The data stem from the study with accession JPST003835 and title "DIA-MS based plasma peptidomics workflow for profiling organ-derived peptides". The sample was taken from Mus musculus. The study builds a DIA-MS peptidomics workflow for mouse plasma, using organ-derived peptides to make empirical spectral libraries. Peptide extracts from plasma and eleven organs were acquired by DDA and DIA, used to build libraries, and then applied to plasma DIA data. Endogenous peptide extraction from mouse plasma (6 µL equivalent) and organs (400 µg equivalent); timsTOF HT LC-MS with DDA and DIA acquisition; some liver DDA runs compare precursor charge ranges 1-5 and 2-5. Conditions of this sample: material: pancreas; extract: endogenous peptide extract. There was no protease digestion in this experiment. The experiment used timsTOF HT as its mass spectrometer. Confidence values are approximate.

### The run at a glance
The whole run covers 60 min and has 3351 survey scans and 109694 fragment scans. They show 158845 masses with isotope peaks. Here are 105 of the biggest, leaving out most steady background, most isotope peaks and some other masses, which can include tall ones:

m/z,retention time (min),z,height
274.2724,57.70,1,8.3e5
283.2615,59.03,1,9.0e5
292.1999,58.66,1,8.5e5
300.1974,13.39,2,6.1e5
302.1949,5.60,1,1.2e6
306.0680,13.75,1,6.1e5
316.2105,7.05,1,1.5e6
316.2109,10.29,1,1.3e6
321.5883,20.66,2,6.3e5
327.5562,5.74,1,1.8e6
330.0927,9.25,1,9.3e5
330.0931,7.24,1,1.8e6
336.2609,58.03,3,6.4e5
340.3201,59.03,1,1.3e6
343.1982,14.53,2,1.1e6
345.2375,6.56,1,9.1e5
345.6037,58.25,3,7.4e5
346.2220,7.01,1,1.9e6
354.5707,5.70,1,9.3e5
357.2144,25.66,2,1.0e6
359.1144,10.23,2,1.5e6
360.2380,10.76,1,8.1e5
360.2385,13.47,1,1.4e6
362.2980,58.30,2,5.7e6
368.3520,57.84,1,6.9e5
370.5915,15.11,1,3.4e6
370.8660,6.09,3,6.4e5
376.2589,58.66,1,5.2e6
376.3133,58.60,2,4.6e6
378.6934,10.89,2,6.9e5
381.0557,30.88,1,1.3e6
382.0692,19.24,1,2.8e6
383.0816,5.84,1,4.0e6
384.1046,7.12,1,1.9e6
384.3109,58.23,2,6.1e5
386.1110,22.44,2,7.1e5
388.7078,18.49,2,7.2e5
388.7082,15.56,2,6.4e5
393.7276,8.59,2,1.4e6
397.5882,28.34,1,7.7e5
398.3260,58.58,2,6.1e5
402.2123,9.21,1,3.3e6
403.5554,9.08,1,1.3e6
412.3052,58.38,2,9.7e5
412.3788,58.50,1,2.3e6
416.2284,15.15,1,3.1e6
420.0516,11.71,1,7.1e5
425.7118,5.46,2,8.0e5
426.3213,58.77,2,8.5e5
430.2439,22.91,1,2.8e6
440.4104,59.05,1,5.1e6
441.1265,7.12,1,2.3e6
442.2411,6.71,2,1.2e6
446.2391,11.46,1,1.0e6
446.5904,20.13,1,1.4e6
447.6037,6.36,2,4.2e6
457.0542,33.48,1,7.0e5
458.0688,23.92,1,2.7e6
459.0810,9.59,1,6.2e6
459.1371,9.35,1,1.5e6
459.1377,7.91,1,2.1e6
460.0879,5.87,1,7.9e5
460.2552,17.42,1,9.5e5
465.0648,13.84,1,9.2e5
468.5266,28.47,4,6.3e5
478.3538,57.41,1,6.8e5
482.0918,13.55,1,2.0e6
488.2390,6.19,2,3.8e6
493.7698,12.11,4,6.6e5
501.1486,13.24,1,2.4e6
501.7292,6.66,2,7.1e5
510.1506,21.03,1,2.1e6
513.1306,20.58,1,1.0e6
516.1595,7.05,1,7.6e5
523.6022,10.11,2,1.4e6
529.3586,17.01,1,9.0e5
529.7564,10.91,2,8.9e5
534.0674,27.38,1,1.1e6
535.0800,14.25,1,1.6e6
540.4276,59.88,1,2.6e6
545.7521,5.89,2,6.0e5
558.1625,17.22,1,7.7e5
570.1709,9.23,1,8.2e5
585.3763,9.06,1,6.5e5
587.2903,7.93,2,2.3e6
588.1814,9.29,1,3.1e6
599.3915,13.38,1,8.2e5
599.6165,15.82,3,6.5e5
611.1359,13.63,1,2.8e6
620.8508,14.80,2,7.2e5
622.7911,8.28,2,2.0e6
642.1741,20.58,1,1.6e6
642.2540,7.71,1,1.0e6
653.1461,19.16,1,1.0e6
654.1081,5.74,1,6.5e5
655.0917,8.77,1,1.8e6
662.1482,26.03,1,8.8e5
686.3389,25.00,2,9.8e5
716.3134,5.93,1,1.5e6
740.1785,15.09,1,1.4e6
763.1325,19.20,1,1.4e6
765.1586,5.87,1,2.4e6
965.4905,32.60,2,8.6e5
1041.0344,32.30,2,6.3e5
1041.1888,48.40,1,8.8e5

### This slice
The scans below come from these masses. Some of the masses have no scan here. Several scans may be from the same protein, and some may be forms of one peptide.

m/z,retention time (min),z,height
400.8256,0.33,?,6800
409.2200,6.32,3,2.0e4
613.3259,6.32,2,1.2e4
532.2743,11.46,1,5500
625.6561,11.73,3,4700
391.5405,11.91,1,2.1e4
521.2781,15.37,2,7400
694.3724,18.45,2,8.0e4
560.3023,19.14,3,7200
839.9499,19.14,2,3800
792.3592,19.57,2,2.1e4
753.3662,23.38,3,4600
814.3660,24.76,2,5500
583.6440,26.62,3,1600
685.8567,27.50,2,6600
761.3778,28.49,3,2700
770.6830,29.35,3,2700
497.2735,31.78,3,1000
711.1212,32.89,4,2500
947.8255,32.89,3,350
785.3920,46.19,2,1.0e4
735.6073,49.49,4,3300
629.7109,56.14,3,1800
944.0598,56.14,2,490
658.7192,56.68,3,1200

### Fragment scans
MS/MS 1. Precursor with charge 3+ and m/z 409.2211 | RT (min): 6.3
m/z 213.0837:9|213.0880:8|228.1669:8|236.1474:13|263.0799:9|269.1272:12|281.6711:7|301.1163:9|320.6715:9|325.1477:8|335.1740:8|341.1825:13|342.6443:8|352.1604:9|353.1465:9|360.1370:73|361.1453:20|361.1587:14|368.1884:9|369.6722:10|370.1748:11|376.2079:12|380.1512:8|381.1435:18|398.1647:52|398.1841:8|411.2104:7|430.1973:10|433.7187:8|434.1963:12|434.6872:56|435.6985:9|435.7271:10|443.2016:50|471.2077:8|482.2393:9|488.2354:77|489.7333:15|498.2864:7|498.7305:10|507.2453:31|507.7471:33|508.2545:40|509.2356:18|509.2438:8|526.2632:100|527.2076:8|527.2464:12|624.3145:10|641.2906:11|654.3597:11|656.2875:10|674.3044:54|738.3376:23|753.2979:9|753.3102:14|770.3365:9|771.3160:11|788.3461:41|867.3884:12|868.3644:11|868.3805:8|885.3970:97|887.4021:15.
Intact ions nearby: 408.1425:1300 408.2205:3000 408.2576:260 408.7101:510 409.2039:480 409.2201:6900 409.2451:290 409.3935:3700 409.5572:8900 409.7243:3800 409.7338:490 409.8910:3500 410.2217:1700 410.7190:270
Candidates, best first:
1. IVKPNGEKPDE: 99%
From: Small ribosomal subunit protein eS7 (Rps7, P62082)
Explained peaks:
360.1370,y3
488.2354,y4
674.3044,y6
788.3461,y7
885.3970,y8
443.2016,y8^2+
507.2453,y9^2+
471.2077,y4-NH3
656.2875,y6-H2O
770.3365,y7-H2O
771.3160,y7-NH3
867.3884,y8-H2O
868.3644,y8-NH3
434.1963,y8-H2O^2+
434.6872,y8-NH3^2+
498.7305,y9-NH3^2+
213.0880,internal-PD
269.1272,internal-PNG
301.1163,internal-NGE
341.1825,internal-KPD
398.1647,internal-PNGE
526.2632,internal-PNGEK
507.7471,y9^2+ M+1

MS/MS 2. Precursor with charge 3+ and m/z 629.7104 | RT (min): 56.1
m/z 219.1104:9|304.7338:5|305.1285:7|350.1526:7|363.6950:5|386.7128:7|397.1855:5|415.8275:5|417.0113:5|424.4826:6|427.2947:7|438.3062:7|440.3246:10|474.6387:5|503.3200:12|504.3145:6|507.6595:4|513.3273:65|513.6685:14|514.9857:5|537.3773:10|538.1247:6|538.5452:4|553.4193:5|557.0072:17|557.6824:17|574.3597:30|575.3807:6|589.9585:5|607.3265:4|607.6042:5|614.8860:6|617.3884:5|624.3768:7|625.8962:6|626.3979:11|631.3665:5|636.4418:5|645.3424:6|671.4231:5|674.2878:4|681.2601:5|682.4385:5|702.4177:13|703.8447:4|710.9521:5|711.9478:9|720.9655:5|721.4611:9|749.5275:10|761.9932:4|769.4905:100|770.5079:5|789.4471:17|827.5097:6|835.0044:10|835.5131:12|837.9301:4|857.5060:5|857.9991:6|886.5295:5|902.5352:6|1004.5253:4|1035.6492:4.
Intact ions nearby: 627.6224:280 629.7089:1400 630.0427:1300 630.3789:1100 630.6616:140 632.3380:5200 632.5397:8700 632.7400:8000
Candidates, best first:
1. AFMPVLKVVLSQASKLGV: 99%
From: Protein transport protein Sec31A (Sec31a, Q3UPL0)
Explained peaks:
503.3200,y5
574.3597,y6
702.4177,y7
789.4471,y8
902.5352,y9
614.8860,y12^2+
671.4231,y13^2+
720.9655,y14^2+
769.4905,y15^2+
513.3273,y15^3+
835.0044,y16^2+
557.0072,y16^3+
219.1104,b2
350.1526,b3
886.5295,b8
386.7128,y8-NH3^2+
711.9478,y14-H2O^2+
438.3062,internal-PVLK
440.3246,internal-VLKV
537.3773,internal-PVLKV
636.4418,internal-PVLKVV
835.5131,y16^2+ M+1

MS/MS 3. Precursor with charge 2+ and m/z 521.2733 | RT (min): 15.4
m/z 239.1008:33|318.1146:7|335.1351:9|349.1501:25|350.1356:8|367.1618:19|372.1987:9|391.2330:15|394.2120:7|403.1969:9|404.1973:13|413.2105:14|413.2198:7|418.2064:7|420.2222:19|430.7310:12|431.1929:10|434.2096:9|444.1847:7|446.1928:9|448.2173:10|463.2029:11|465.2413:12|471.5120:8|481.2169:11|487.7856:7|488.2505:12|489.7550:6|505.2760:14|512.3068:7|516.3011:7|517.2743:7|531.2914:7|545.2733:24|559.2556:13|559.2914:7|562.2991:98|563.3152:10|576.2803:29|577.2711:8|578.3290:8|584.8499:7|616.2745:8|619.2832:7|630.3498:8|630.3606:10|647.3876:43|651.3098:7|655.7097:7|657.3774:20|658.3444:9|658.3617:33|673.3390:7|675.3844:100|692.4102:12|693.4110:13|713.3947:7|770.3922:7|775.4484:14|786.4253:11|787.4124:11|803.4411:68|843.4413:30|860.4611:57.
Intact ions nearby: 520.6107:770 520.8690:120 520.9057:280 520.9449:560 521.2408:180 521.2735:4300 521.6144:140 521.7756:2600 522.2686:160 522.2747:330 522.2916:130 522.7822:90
Candidates, best first:
1. KVYNGLQGY: 99%
From: DnaJ homolog subfamily B member 11 (Dnajb11, Q99KV1)
Explained peaks:
239.1008,y2
367.1618,y3
651.3098,y6
391.2330,b3
505.2760,b4
562.2991,b5
675.3844,b6
803.4411,b7
860.4611,b8
430.7310,b8^2+
349.1501,y3-H2O
350.1356,y3-NH3
488.2505,b4-NH3
545.2733,b5-NH3
657.3774,b6-H2O
658.3617,b6-NH3
843.4413,b8-NH3
647.3876,a6
775.4484,a7
335.1351,internal-YNG
448.2173,internal-YNGL

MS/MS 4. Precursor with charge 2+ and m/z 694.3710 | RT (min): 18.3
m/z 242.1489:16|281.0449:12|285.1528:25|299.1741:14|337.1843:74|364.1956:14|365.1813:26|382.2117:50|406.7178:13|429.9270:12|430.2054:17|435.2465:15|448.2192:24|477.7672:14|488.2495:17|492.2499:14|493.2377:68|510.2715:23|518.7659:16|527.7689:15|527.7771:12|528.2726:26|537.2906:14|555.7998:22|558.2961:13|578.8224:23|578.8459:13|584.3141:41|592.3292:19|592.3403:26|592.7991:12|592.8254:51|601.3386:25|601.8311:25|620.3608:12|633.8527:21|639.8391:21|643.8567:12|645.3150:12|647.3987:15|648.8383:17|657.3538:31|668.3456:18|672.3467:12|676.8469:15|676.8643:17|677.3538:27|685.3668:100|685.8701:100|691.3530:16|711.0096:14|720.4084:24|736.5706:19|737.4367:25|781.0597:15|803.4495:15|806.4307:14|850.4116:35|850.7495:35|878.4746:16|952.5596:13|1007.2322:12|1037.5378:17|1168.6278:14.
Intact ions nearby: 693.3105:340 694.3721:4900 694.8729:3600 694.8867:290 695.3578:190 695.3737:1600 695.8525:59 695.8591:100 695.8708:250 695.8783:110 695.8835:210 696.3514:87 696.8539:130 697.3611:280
Candidates, best first:
1. QGPVQKVYNGLQG: 99%
From: DnaJ homolog subfamily B member 11 (Dnajb11, Q99KV1)
Explained peaks:
488.2495,y5
878.4746,y8
601.8311,y11^2+
382.2117,b4
510.2715,b5
737.4367,b7
592.8254,b11^2+
299.1741,y3-H2O
364.1956,b4-H2O
365.1813,b4-NH3
493.2377,b5-NH3
620.3608,b6-H2O
720.4084,b7-NH3
527.7689,b10-NH3^2+
584.3141,b11-NH3^2+
685.3668,parent-H2O^2+
685.8701,parent-NH3^2+
448.2192,internal-YNGL

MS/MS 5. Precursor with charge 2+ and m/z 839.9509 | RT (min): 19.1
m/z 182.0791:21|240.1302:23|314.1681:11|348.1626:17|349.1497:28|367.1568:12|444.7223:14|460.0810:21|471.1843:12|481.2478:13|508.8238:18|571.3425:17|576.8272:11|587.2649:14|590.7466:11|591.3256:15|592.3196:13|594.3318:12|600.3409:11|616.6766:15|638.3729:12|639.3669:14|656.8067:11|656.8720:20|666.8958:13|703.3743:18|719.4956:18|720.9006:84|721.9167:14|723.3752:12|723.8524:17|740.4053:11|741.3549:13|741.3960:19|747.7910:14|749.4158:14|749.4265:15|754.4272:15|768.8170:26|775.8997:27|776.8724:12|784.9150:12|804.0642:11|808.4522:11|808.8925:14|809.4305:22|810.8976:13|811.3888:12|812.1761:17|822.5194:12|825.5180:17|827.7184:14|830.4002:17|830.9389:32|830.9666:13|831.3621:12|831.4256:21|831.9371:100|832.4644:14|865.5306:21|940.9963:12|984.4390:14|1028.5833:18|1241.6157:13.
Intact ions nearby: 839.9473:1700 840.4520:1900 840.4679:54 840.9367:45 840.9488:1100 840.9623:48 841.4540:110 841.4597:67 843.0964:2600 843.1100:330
Against scan 3, the neutral mass is about 637.36 Da heavier. Recurring here: scan 3's y3. Shifted by that mass, divided by the ion's charge: that scan's b3 to 1028.5833 (b9 here), b8^2+ to 749.4158 (b14^2+ here).
Candidates, best first:
1. KQGPVQKVYNGLQGY: 99%
From: DnaJ homolog subfamily B member 11 (Dnajb11, Q99KV1)
Explained peaks:
182.0791,y1
367.1568,y3
775.8997,y14^2+
638.3729,b6
865.5306,b8
1028.5833,b9
600.3409,b11^2+
656.8720,b12^2+
720.9006,b13^2+
749.4158,b14^2+
349.1497,y3-H2O
240.1302,b2-NH3
749.4265,b7-NH3
591.3256,b11-H2O^2+
740.4053,b14-H2O^2+
830.9389,parent-H2O^2+
831.4256,parent-NH3^2+

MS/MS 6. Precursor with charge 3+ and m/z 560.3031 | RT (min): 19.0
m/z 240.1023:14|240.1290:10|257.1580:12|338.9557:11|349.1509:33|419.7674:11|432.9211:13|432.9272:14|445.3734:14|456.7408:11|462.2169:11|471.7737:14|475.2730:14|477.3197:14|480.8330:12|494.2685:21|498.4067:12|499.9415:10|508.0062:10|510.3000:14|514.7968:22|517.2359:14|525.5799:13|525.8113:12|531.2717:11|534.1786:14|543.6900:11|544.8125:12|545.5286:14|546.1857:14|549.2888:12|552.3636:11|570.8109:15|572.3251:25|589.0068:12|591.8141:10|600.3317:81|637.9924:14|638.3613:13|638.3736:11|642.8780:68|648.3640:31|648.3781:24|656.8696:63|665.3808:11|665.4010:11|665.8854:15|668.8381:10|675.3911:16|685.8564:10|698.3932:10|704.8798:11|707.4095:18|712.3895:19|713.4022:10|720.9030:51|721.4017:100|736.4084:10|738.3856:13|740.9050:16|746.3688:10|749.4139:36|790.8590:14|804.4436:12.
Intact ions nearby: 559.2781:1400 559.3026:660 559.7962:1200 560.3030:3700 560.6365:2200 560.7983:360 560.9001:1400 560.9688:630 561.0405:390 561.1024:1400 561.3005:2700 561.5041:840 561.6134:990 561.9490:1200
Same neutral mass as scan 5, in a different charge state and at about the same time. Recurring here: that scan's b6, b11^2+, b12^2+, b13^2+ and b14^2+.
Candidates, best first:
1. KQGPVQKVYNGLQGY: 99%
From: DnaJ homolog subfamily B member 11 (Dnajb11, Q99KV1)
Explained peaks:
257.1580,b2
510.3000,b5
638.3613,b6
514.7968,b9^2+
600.3317,b11^2+
656.8696,b12^2+
720.9030,b13^2+
749.4139,b14^2+
349.1509,y3-H2O
591.8141,b11-NH3^2+
648.3640,b12-NH3^2+
712.3895,b13-NH3^2+
740.9050,b14-NH3^2+

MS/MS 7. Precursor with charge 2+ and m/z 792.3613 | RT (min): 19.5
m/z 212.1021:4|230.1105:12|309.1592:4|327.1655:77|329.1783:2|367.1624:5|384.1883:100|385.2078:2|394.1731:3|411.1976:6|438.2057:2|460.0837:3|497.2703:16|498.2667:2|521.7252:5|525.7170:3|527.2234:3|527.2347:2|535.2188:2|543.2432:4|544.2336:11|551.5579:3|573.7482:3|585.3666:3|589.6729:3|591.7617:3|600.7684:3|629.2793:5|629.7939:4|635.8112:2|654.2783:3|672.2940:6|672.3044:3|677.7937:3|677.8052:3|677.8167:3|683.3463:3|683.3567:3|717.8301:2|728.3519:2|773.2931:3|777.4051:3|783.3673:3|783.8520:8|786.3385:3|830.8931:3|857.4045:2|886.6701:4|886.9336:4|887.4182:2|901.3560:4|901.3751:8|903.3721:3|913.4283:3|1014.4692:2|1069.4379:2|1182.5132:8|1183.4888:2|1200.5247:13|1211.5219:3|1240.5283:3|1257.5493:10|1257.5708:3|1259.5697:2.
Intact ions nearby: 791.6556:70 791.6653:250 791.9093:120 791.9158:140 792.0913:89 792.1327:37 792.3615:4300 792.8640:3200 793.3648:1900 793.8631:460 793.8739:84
Candidates, best first: no peptide assigned

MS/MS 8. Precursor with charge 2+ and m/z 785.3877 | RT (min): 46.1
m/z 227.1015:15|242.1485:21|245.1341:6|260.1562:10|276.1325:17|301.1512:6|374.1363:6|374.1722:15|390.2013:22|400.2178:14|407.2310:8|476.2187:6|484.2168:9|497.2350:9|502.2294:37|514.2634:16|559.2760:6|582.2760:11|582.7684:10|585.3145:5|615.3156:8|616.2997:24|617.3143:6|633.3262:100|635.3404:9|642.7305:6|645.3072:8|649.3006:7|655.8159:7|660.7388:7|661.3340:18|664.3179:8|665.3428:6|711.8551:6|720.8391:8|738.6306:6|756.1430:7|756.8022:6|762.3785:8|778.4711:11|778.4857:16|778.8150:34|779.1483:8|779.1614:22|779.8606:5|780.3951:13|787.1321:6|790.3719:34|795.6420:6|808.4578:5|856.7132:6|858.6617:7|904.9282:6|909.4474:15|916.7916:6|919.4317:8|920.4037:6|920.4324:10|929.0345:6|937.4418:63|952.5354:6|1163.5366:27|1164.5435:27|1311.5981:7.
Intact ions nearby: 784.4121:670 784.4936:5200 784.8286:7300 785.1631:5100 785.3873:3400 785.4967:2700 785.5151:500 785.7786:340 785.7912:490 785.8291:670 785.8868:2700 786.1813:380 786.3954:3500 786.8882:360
Candidates, best first:
1. GKDVNFEFPEFQL: 99%
From: Small ribosomal subunit protein eS7 (Rps7, P62082)
Explained peaks:
260.1562,y2
407.2310,y3
633.3262,y5
780.3951,y6
909.4474,y7
301.1512,b3
400.2178,b4
514.2634,b5
661.3340,b6
790.3719,b7
937.4418,b8
1163.5366,b10
582.2760,b10^2+
655.8159,b11^2+
242.1485,y2-H2O
390.2013,y3-NH3
615.3156,y5-H2O
616.2997,y5-NH3
762.3785,y6-H2O
497.2350,b5-NH3
919.4317,b8-H2O
920.4037,b8-NH3
227.1015,internal-PE
276.1325,internal-FQ
374.1722,internal-EFP
476.2187,internal-DVNF
502.2294,internal-PEFQ
1164.5435,b10 M+1

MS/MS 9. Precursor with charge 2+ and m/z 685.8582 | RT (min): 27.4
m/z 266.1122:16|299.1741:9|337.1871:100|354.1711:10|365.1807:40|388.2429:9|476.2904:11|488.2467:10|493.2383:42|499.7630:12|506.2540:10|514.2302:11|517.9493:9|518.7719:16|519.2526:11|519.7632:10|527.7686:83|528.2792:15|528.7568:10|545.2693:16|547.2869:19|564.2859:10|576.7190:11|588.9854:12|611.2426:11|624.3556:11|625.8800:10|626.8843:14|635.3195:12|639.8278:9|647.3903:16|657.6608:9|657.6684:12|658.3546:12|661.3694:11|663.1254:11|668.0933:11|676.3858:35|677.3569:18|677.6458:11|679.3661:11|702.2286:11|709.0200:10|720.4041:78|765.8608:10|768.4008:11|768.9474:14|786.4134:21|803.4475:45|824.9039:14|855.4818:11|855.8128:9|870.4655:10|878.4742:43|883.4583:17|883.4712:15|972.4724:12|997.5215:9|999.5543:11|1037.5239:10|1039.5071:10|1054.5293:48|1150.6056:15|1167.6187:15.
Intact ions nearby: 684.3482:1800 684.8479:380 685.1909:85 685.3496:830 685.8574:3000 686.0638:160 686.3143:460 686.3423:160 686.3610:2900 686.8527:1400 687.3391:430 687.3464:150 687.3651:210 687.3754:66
Against scan 4, the neutral mass is about 17.03 Da lighter. Shared peaks include that scan's y5 and y8. Shifted by that mass: scan 4's b4 to 365.1807, b5 to 493.2383, b7 to 720.4041.
Candidates, best first:
1. (-17.03)-QGPVQKVYNGLQG: 99%
From: DnaJ homolog subfamily B member 11 (Dnajb11, Q99KV1)
Explained peaks:
488.2467,y5
878.4742,y8
266.1122,b3
365.1807,b4
493.2383,b5
720.4041,b7
883.4712,b8
997.5215,b9
1054.5293,b10
527.7686,b10^2+
1167.6187,b11
299.1741,y3-H2O
518.7719,b10-H2O^2+
519.2526,b10-NH3^2+
1150.6056,b11-NH3
639.8278,b12-NH3^2+
337.1871,a4

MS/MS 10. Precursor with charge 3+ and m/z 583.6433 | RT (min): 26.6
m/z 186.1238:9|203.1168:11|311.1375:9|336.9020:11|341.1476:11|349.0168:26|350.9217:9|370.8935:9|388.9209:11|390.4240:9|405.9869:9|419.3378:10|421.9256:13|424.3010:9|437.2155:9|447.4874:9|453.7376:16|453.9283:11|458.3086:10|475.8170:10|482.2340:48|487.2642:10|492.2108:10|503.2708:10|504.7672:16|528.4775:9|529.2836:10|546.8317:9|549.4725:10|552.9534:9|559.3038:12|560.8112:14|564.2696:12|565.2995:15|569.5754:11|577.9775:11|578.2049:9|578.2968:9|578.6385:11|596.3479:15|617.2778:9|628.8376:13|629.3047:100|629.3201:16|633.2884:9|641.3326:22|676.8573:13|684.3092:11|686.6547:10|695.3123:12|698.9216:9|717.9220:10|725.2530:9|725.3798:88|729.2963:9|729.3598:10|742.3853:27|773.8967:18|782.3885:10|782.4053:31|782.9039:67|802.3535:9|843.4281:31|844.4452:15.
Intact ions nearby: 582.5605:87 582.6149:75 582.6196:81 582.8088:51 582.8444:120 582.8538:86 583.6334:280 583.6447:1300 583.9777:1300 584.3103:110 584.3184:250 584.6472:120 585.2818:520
Candidates, best first:
1. GKNPAKFYTLFGRSY: 99%
From: Bifunctional glutamate/proline--tRNA ligase (Eprs1, Q8CGC7)
Explained peaks:
482.2340,y4
629.3047,y5
742.3853,y6
843.4281,y7
641.3326,y10^2+
676.8573,y11^2+
725.3798,y12^2+
782.4053,y13^2+
186.1238,b2
596.3479,b6
453.7376,b8^2+
560.8112,b10^2+
773.8967,y13-NH3^2+
311.1375,internal-FY

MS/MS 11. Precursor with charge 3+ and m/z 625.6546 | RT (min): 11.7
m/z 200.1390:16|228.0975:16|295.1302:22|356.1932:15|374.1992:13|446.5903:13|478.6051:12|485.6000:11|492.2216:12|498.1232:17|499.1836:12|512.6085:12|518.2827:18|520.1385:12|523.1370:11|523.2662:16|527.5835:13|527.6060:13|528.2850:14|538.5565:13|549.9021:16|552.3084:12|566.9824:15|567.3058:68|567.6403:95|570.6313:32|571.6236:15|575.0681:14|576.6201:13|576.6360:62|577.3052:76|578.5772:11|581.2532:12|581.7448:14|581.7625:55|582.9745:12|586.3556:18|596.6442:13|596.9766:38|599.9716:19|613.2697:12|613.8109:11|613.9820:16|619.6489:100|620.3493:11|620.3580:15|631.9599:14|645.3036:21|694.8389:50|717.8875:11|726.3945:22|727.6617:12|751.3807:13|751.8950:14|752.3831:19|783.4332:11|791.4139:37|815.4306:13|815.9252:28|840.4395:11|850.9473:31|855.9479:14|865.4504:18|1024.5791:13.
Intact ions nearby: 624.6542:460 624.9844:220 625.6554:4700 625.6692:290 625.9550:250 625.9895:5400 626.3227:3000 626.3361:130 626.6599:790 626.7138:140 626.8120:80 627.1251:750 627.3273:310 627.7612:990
Candidates, best first:
1. SSAKIVKPNGEKPDEFE: 99%
From: Small ribosomal subunit protein eS7 (Rps7, P62082)
Explained peaks:
295.1302,y2
581.2532,y10^2+
645.3036,y11^2+
694.8389,y12^2+
751.3807,y13^2+
815.4306,y14^2+
850.9473,y15^2+
596.6442,y16^3+
374.1992,b4
586.3556,b6
620.3580,b12^2+
726.3945,b14^2+
228.0975,b3-H2O
356.1932,b4-H2O
717.8875,b14-NH3^2+
855.9479,b16-NH3^2+
619.6489,parent-H2O^3+

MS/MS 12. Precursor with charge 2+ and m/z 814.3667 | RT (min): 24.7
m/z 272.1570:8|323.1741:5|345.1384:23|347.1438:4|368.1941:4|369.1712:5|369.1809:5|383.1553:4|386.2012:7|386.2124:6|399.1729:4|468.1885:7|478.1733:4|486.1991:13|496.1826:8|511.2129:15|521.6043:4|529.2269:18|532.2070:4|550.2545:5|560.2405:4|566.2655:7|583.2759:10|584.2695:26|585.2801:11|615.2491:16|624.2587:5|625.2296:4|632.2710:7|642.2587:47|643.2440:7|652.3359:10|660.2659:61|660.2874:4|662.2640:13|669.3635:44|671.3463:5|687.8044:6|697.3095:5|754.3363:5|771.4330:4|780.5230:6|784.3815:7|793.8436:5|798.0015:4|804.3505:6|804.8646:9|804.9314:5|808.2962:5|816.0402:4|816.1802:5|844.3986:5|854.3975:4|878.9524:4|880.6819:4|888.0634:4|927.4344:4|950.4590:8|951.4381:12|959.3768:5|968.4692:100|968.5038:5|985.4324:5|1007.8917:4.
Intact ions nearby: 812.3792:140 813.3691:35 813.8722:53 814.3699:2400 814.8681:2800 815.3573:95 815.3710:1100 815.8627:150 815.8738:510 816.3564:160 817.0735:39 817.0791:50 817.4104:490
Candidates, best first:
1. TDQPSMPSDPSVNGPV: 90%
From: Serine/threonine-protein phosphatase 6 regulatory subunit 3 (Ppp6r3, Q922D4)
Explained peaks:
272.1570,y3
386.2012,y4
669.3635,y7
784.3815,y8
968.4692,y10
345.1384,b3
529.2269,b5
660.2659,b6
959.3768,b9
368.1941,y4-H2O
369.1809,y4-NH3
652.3359,y7-NH3
854.3975,y9-NH3
950.4590,y10-H2O
951.4381,y10-NH3
511.2129,b5-H2O
642.2587,b6-H2O
643.2440,b6-NH3
632.2710,a6
583.2759,internal-PSDPSV

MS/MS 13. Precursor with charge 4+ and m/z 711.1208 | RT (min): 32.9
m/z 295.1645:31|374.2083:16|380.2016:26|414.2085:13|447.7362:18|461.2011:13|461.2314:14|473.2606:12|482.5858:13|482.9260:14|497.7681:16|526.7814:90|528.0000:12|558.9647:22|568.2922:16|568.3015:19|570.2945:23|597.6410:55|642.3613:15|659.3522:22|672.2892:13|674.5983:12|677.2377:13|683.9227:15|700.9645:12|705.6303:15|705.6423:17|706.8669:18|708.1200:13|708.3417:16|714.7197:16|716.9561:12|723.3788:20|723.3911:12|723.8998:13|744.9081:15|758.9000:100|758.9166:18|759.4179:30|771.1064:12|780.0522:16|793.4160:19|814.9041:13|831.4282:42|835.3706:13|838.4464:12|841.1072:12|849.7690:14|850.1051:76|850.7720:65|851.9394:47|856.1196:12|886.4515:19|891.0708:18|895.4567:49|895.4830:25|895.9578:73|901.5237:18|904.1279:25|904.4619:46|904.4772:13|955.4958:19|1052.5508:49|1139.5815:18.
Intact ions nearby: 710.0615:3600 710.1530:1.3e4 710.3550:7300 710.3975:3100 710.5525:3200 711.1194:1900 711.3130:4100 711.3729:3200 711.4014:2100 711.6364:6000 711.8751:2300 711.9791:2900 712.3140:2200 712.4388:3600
Candidates, best first:
1. MKLKEIDRTAMQAWSPAQNHPIYL: 90%
From: Protein transport protein Sec31A (Sec31a, Q3UPL0)
Explained peaks:
295.1645,y2
642.3613,y5
955.4958,y8
1052.5508,y9
526.7814,y9^2+
1139.5815,y10
570.2945,y10^2+
659.3522,b11^2+
723.3788,b12^2+
482.5858,b12^3+
758.9000,b13^2+
851.9394,b14^2+
568.3015,b14^3+
895.4567,b15^2+
849.7690,b22^3+
904.1279,b23^3+
886.4515,b15-H2O^2+
706.8669,parent-NH3^4+
374.2083,internal-PIY
895.9578,b15^2+ M+1
904.4619,b23^3+ M+1

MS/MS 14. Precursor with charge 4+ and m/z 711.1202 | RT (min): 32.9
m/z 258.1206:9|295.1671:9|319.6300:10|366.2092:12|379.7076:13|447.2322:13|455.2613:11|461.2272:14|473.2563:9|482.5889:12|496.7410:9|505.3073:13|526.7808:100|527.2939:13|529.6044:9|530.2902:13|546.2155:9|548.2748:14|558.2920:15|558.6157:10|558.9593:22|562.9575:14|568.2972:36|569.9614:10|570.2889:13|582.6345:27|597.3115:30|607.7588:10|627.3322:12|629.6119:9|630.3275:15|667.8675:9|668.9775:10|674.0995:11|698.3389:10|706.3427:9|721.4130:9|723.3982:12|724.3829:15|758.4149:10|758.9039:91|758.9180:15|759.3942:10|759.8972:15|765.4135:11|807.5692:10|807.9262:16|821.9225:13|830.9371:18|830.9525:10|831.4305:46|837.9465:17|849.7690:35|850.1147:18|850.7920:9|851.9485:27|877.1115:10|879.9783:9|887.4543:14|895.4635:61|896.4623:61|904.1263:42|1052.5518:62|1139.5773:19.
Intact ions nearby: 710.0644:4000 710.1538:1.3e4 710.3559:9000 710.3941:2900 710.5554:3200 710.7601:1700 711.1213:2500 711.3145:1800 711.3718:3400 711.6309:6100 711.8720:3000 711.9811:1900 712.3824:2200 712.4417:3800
The same precursor as scan 13 and at about the same time. Recurring here: scan 13's b15^2+, b22^3+, b23^3+, y2, y9, y9^2+, y10 and y10^2+.
Candidates, best first:
1. MKLKEIDRTAMQAWSPAQNHPIYL: 90%
From: Protein transport protein Sec31A (Sec31a, Q3UPL0)
Explained peaks:
295.1671,y2
505.3073,y4
1052.5518,y9
526.7808,y9^2+
1139.5773,y10
570.2889,y10^2+
723.3982,b12^2+
482.5889,b12^3+
758.9039,b13^2+
851.9485,b14^2+
568.2972,b14^3+
895.4635,b15^2+
597.3115,b15^3+
849.7690,b22^3+
904.1263,b23^3+

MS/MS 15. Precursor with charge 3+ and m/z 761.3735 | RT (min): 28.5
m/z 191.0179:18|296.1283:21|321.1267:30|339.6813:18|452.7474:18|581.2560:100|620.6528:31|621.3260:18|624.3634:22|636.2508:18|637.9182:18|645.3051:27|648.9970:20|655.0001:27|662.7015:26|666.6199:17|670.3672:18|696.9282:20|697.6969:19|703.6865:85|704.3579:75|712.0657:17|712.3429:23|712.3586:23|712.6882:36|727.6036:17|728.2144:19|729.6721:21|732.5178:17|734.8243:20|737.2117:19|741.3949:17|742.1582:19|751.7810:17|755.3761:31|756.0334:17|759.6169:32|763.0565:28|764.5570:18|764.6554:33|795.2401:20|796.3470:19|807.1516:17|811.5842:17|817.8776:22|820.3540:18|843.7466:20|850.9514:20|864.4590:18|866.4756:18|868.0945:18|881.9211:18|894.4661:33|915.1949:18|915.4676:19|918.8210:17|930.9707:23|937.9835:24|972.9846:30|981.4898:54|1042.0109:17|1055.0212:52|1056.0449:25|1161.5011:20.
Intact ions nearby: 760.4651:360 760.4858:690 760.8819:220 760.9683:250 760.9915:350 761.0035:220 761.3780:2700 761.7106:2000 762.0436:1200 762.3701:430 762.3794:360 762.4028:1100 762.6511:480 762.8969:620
Compared with scan 11, this peptide measures about 407.16 Da heavier. Shared peaks include that scan's y10^2+, y11^2+ and y15^2+.
Candidates, best first:
1. (+42.01)-MFSSSAKIVKPNGEKPDEFE: 90%
From: Small ribosomal subunit protein eS7 (Rps7, P62082)
Explained peaks:
636.2508,y5
1161.5011,y10
581.2560,y10^2+
645.3051,y11^2+
850.9514,y15^2+
894.4661,y16^2+
937.9835,y17^2+
981.4898,y18^2+
1055.0212,y19^2+
703.6865,y19^3+
321.1267,b2
972.9846,y18-NH3^2+
755.3761,parent-H2O^3+

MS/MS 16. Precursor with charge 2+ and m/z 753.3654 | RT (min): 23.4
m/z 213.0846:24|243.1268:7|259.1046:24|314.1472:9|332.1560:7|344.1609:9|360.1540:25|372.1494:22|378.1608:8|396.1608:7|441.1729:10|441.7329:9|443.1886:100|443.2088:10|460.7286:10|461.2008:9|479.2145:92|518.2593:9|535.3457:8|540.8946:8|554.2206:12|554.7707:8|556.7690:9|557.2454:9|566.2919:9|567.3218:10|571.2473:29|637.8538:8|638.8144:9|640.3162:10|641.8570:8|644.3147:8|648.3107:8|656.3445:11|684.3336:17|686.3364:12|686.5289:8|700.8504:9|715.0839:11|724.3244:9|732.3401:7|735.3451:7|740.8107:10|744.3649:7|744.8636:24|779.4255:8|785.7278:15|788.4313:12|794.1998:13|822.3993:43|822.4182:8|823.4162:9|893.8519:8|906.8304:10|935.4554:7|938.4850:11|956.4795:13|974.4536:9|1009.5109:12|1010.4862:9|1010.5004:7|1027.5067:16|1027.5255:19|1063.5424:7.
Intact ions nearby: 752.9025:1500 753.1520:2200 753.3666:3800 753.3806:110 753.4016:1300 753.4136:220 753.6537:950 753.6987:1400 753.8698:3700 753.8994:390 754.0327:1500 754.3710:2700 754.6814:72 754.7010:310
Candidates, best first:
1. (+42.01)-ASGNAQIGKSAPDFT: 90%
From: Peroxiredoxin-2 (Prdx2, Q61171)
Explained peaks:
479.2145,y4
822.3993,y8
1063.5424,y10
372.1494,b4
443.1886,b5
571.2473,b6
684.3336,b7
956.4795,b10
1027.5255,b11
461.2008,y4-H2O
644.3147,y13-H2O^2+
554.2206,b6-NH3
724.3244,b8-NH3
1009.5109,b11-H2O
1010.4862,b11-NH3
744.3649,parent-H2O^2+
259.1046,internal-SGN
314.1472,internal-NAQ
360.1540,internal-PDF

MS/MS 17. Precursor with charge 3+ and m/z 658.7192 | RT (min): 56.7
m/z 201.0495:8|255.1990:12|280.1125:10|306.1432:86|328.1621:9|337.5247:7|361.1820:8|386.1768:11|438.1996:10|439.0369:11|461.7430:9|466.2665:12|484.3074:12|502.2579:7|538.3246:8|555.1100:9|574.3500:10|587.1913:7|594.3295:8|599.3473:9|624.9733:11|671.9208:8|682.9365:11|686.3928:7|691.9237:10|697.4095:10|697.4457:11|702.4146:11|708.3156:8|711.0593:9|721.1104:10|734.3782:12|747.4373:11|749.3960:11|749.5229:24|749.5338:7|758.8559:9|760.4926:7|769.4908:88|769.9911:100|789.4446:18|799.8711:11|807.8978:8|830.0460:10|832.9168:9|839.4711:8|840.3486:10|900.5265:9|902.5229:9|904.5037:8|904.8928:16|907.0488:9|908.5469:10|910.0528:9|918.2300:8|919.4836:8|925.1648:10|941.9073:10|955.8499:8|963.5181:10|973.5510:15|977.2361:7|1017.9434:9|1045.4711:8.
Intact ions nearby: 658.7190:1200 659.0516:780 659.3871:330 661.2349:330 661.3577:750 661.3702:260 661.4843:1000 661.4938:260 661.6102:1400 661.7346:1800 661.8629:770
Against scan 2, this peptide measures about 87.03 Da heavier. Shared peaks include scan 2's y6, y7, y8, y9 and y15^2+. Moved by the same mass: scan 2's b2 to 306.1432 (b3 here), b8 to 973.5510 (b9 here).
Candidates, best first:
1. SAFMPVLKVVLSQASKLGV: 99%
From: Protein transport protein Sec31A (Sec31a, Q3UPL0)
Explained peaks:
574.3500,y6
702.4146,y7
789.4446,y8
902.5229,y9
769.4908,y15^2+
908.5469,y17^2+
306.1432,b3
973.5510,b9
900.5265,b17^2+
760.4926,y15-H2O^2+
769.9911,y15^2+ M+1

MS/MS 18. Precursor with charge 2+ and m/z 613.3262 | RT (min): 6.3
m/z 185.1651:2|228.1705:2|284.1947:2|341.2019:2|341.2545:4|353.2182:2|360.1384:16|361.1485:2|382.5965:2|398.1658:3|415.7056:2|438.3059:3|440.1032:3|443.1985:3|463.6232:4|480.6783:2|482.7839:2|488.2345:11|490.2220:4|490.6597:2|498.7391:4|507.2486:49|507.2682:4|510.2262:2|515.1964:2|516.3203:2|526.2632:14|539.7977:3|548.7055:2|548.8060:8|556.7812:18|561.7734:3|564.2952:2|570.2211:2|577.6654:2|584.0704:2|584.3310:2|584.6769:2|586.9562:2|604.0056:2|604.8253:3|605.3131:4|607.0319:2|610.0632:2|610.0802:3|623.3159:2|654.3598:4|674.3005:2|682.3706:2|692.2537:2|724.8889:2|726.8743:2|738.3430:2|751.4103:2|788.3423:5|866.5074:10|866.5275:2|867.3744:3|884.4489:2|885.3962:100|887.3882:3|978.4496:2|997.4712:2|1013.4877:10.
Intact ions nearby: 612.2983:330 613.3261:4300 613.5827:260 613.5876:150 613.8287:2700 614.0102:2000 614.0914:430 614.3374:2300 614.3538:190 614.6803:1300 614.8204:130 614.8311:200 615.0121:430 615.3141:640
The same neutral mass as scan 1, in a different charge state and at about the same time. Shared peaks include scan 1's y3, y4, y6, y7, y8, y8^2+ and y9^2+.
Candidates, best first:
1. IVKPNGEKPDE: 99%
From: Small ribosomal subunit protein eS7 (Rps7, P62082)
Explained peaks:
360.1384,y3
488.2345,y4
674.3005,y6
788.3423,y7
885.3962,y8
443.1985,y8^2+
1013.4877,y9
507.2486,y9^2+
556.7812,y10^2+
341.2545,b3
438.3059,b4
866.5074,b8
539.7977,b10^2+
867.3744,y8-H2O
498.7391,y9-NH3^2+
185.1651,a2
228.1705,internal-VK
398.1658,internal-PNGE
526.2632,internal-PNGEK
623.3159,internal-PNGEKP

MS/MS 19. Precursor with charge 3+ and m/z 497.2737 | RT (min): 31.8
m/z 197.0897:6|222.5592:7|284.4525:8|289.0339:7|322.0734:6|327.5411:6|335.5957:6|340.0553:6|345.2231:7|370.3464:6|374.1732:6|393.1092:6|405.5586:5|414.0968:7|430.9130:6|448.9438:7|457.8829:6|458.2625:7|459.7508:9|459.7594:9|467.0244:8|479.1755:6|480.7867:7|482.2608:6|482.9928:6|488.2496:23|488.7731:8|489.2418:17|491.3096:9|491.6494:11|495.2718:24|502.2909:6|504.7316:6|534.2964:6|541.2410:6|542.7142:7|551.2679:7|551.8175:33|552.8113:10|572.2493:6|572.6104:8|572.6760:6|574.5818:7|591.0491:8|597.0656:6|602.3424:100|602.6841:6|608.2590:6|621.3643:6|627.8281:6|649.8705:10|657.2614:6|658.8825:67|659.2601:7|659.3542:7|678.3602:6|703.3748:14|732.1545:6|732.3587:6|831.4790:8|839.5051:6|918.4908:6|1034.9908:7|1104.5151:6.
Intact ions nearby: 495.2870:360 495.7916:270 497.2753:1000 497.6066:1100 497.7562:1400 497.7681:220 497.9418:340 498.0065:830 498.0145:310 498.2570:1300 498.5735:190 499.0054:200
Candidates, best first:
1. (+42.01)-MLTLASKLKRDDG: 99%
From: NEDD8-conjugating enzyme UBE2F (Ube2f, Q9CY34)
Explained peaks:
703.3748,y6
831.4790,y7
918.4908,y8
459.7508,y8^2+
495.2718,y9^2+
551.8175,y10^2+
602.3424,y11^2+
658.8825,y12^2+
659.3542,b6
649.8705,y12-H2O^2+

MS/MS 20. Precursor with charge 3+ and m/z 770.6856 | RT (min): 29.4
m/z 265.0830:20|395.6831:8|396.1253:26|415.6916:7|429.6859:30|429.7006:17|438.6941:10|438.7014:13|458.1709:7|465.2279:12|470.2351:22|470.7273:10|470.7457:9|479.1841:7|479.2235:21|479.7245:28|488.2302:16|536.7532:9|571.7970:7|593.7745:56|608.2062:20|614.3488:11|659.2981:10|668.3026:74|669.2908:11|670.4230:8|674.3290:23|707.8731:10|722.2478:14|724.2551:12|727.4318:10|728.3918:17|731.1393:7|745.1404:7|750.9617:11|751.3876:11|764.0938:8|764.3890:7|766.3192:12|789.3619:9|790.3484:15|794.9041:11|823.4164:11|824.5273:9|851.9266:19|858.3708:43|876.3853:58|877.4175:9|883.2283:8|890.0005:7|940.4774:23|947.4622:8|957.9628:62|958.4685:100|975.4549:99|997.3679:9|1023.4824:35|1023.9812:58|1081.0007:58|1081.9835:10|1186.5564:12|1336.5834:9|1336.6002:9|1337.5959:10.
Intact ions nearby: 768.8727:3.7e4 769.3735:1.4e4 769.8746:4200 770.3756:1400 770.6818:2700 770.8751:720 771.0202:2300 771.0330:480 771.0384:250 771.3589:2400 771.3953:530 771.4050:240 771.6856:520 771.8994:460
Candidates, best first:
1. RTPDGFDSVPLKTSSGGPDMDM: 99%
From: Endosome/lysosome-associated apoptosis and autophagy regulator 1 (Elapor1, A2AFS3)
Explained peaks:
265.0830,y2
396.1253,y3
608.2062,y5
722.2478,y7
997.3679,y10
668.3026,y13^2+
470.2351,b4
674.3290,b6
789.3619,b7
876.3853,b8
438.6941,b8^2+
975.4549,b9
488.2302,b9^2+
536.7532,b10^2+
707.8731,b13^2+
751.3876,b14^2+
794.9041,b15^2+
823.4164,b16^2+
851.9266,b17^2+
957.9628,b19^2+
1023.4824,b20^2+
1081.0007,b21^2+
659.2981,y13-H2O^2+
858.3708,b8-H2O
429.6859,b8-H2O^2+
479.2235,b9-H2O^2+
479.7245,b9-NH3^2+
947.4622,a9
614.3488,internal-PLKTSS
958.4685,b19^2+ M+1
1023.9812,b20^2+ M+1

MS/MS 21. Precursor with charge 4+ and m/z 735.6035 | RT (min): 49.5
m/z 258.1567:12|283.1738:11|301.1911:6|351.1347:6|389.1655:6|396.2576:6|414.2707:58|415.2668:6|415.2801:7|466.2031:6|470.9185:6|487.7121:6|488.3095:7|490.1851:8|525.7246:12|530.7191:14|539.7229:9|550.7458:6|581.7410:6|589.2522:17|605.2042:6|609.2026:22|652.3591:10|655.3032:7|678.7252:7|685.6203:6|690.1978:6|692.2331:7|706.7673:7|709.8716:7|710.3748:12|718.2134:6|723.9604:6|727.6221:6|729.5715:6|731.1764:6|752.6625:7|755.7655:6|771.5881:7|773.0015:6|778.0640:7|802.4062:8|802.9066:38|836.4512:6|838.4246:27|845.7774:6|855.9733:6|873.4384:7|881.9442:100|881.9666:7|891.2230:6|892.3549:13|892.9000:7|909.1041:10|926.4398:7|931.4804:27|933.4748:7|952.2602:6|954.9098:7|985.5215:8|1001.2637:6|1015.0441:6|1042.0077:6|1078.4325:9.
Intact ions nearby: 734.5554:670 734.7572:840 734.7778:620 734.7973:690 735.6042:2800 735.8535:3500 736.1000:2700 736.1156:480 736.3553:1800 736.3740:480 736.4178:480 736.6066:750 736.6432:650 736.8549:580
Candidates, best first: no confident match

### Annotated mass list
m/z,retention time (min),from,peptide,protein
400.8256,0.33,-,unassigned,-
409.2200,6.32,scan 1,IVKPNGEKPDE,Rps7
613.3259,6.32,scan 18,IVKPNGEKPDE,Rps7
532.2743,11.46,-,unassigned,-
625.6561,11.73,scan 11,SSAKIVKPNGEKPDEFE,Rps7
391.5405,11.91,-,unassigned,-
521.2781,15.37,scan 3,KVYNGLQGY,Dnajb11
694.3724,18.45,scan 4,QGPVQKVYNGLQG,Dnajb11
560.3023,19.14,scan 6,KQGPVQKVYNGLQGY,Dnajb11
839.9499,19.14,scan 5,KQGPVQKVYNGLQGY,Dnajb11
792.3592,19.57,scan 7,unassigned,-
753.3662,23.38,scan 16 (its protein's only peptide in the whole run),(+42.01)-ASGNAQIGKSAPDFT,Prdx2 (rests on one peptide)
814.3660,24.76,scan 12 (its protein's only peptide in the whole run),TDQPSMPSDPSVNGPV,Ppp6r3 (rests on one peptide)
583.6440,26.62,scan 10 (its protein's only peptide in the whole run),GKNPAKFYTLFGRSY,Eprs1 (rests on one peptide)
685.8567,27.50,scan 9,(-17.03)-QGPVQKVYNGLQG,Dnajb11
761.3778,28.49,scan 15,(+42.01)-MFSSSAKIVKPNGEKPDEFE,Rps7
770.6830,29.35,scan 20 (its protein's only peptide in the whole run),RTPDGFDSVPLKTSSGGPDMDM,Elapor1 (rests on one peptide)
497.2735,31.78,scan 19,(+42.01)-MLTLASKLKRDDG,Ube2f
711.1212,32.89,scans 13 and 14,MKLKEIDRTAMQAWSPAQNHPIYL,Sec31a
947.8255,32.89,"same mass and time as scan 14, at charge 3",MKLKEIDRTAMQAWSPAQNHPIYL,Sec31a
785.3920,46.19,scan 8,GKDVNFEFPEFQL,Rps7
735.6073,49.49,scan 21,unassigned,-
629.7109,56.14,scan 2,AFMPVLKVVLSQASKLGV,Sec31a
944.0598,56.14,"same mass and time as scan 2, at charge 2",AFMPVLKVVLSQASKLGV,Sec31a
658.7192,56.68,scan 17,SAFMPVLKVVLSQASKLGV,Sec31a

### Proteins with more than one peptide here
- Scans 1, 8, 11, 15 and 18: 4 peptides of Small ribosomal subunit protein eS7 (Rps7, P62082). These scans cover residues 1-20 and 182-194 of its 194 residues.
- Scans 2, 13, 14 and 17: 3 peptides of Protein transport protein Sec31A (Sec31a, Q3UPL0). These scans cover residues 1-24 and 1212-1230 of its 1230 residues.
- Scans 3, 4, 5, 6 and 9: 3 peptides of DnaJ homolog subfamily B member 11 (Dnajb11, Q99KV1). These scans cover residues 344-358 of its 358 residues.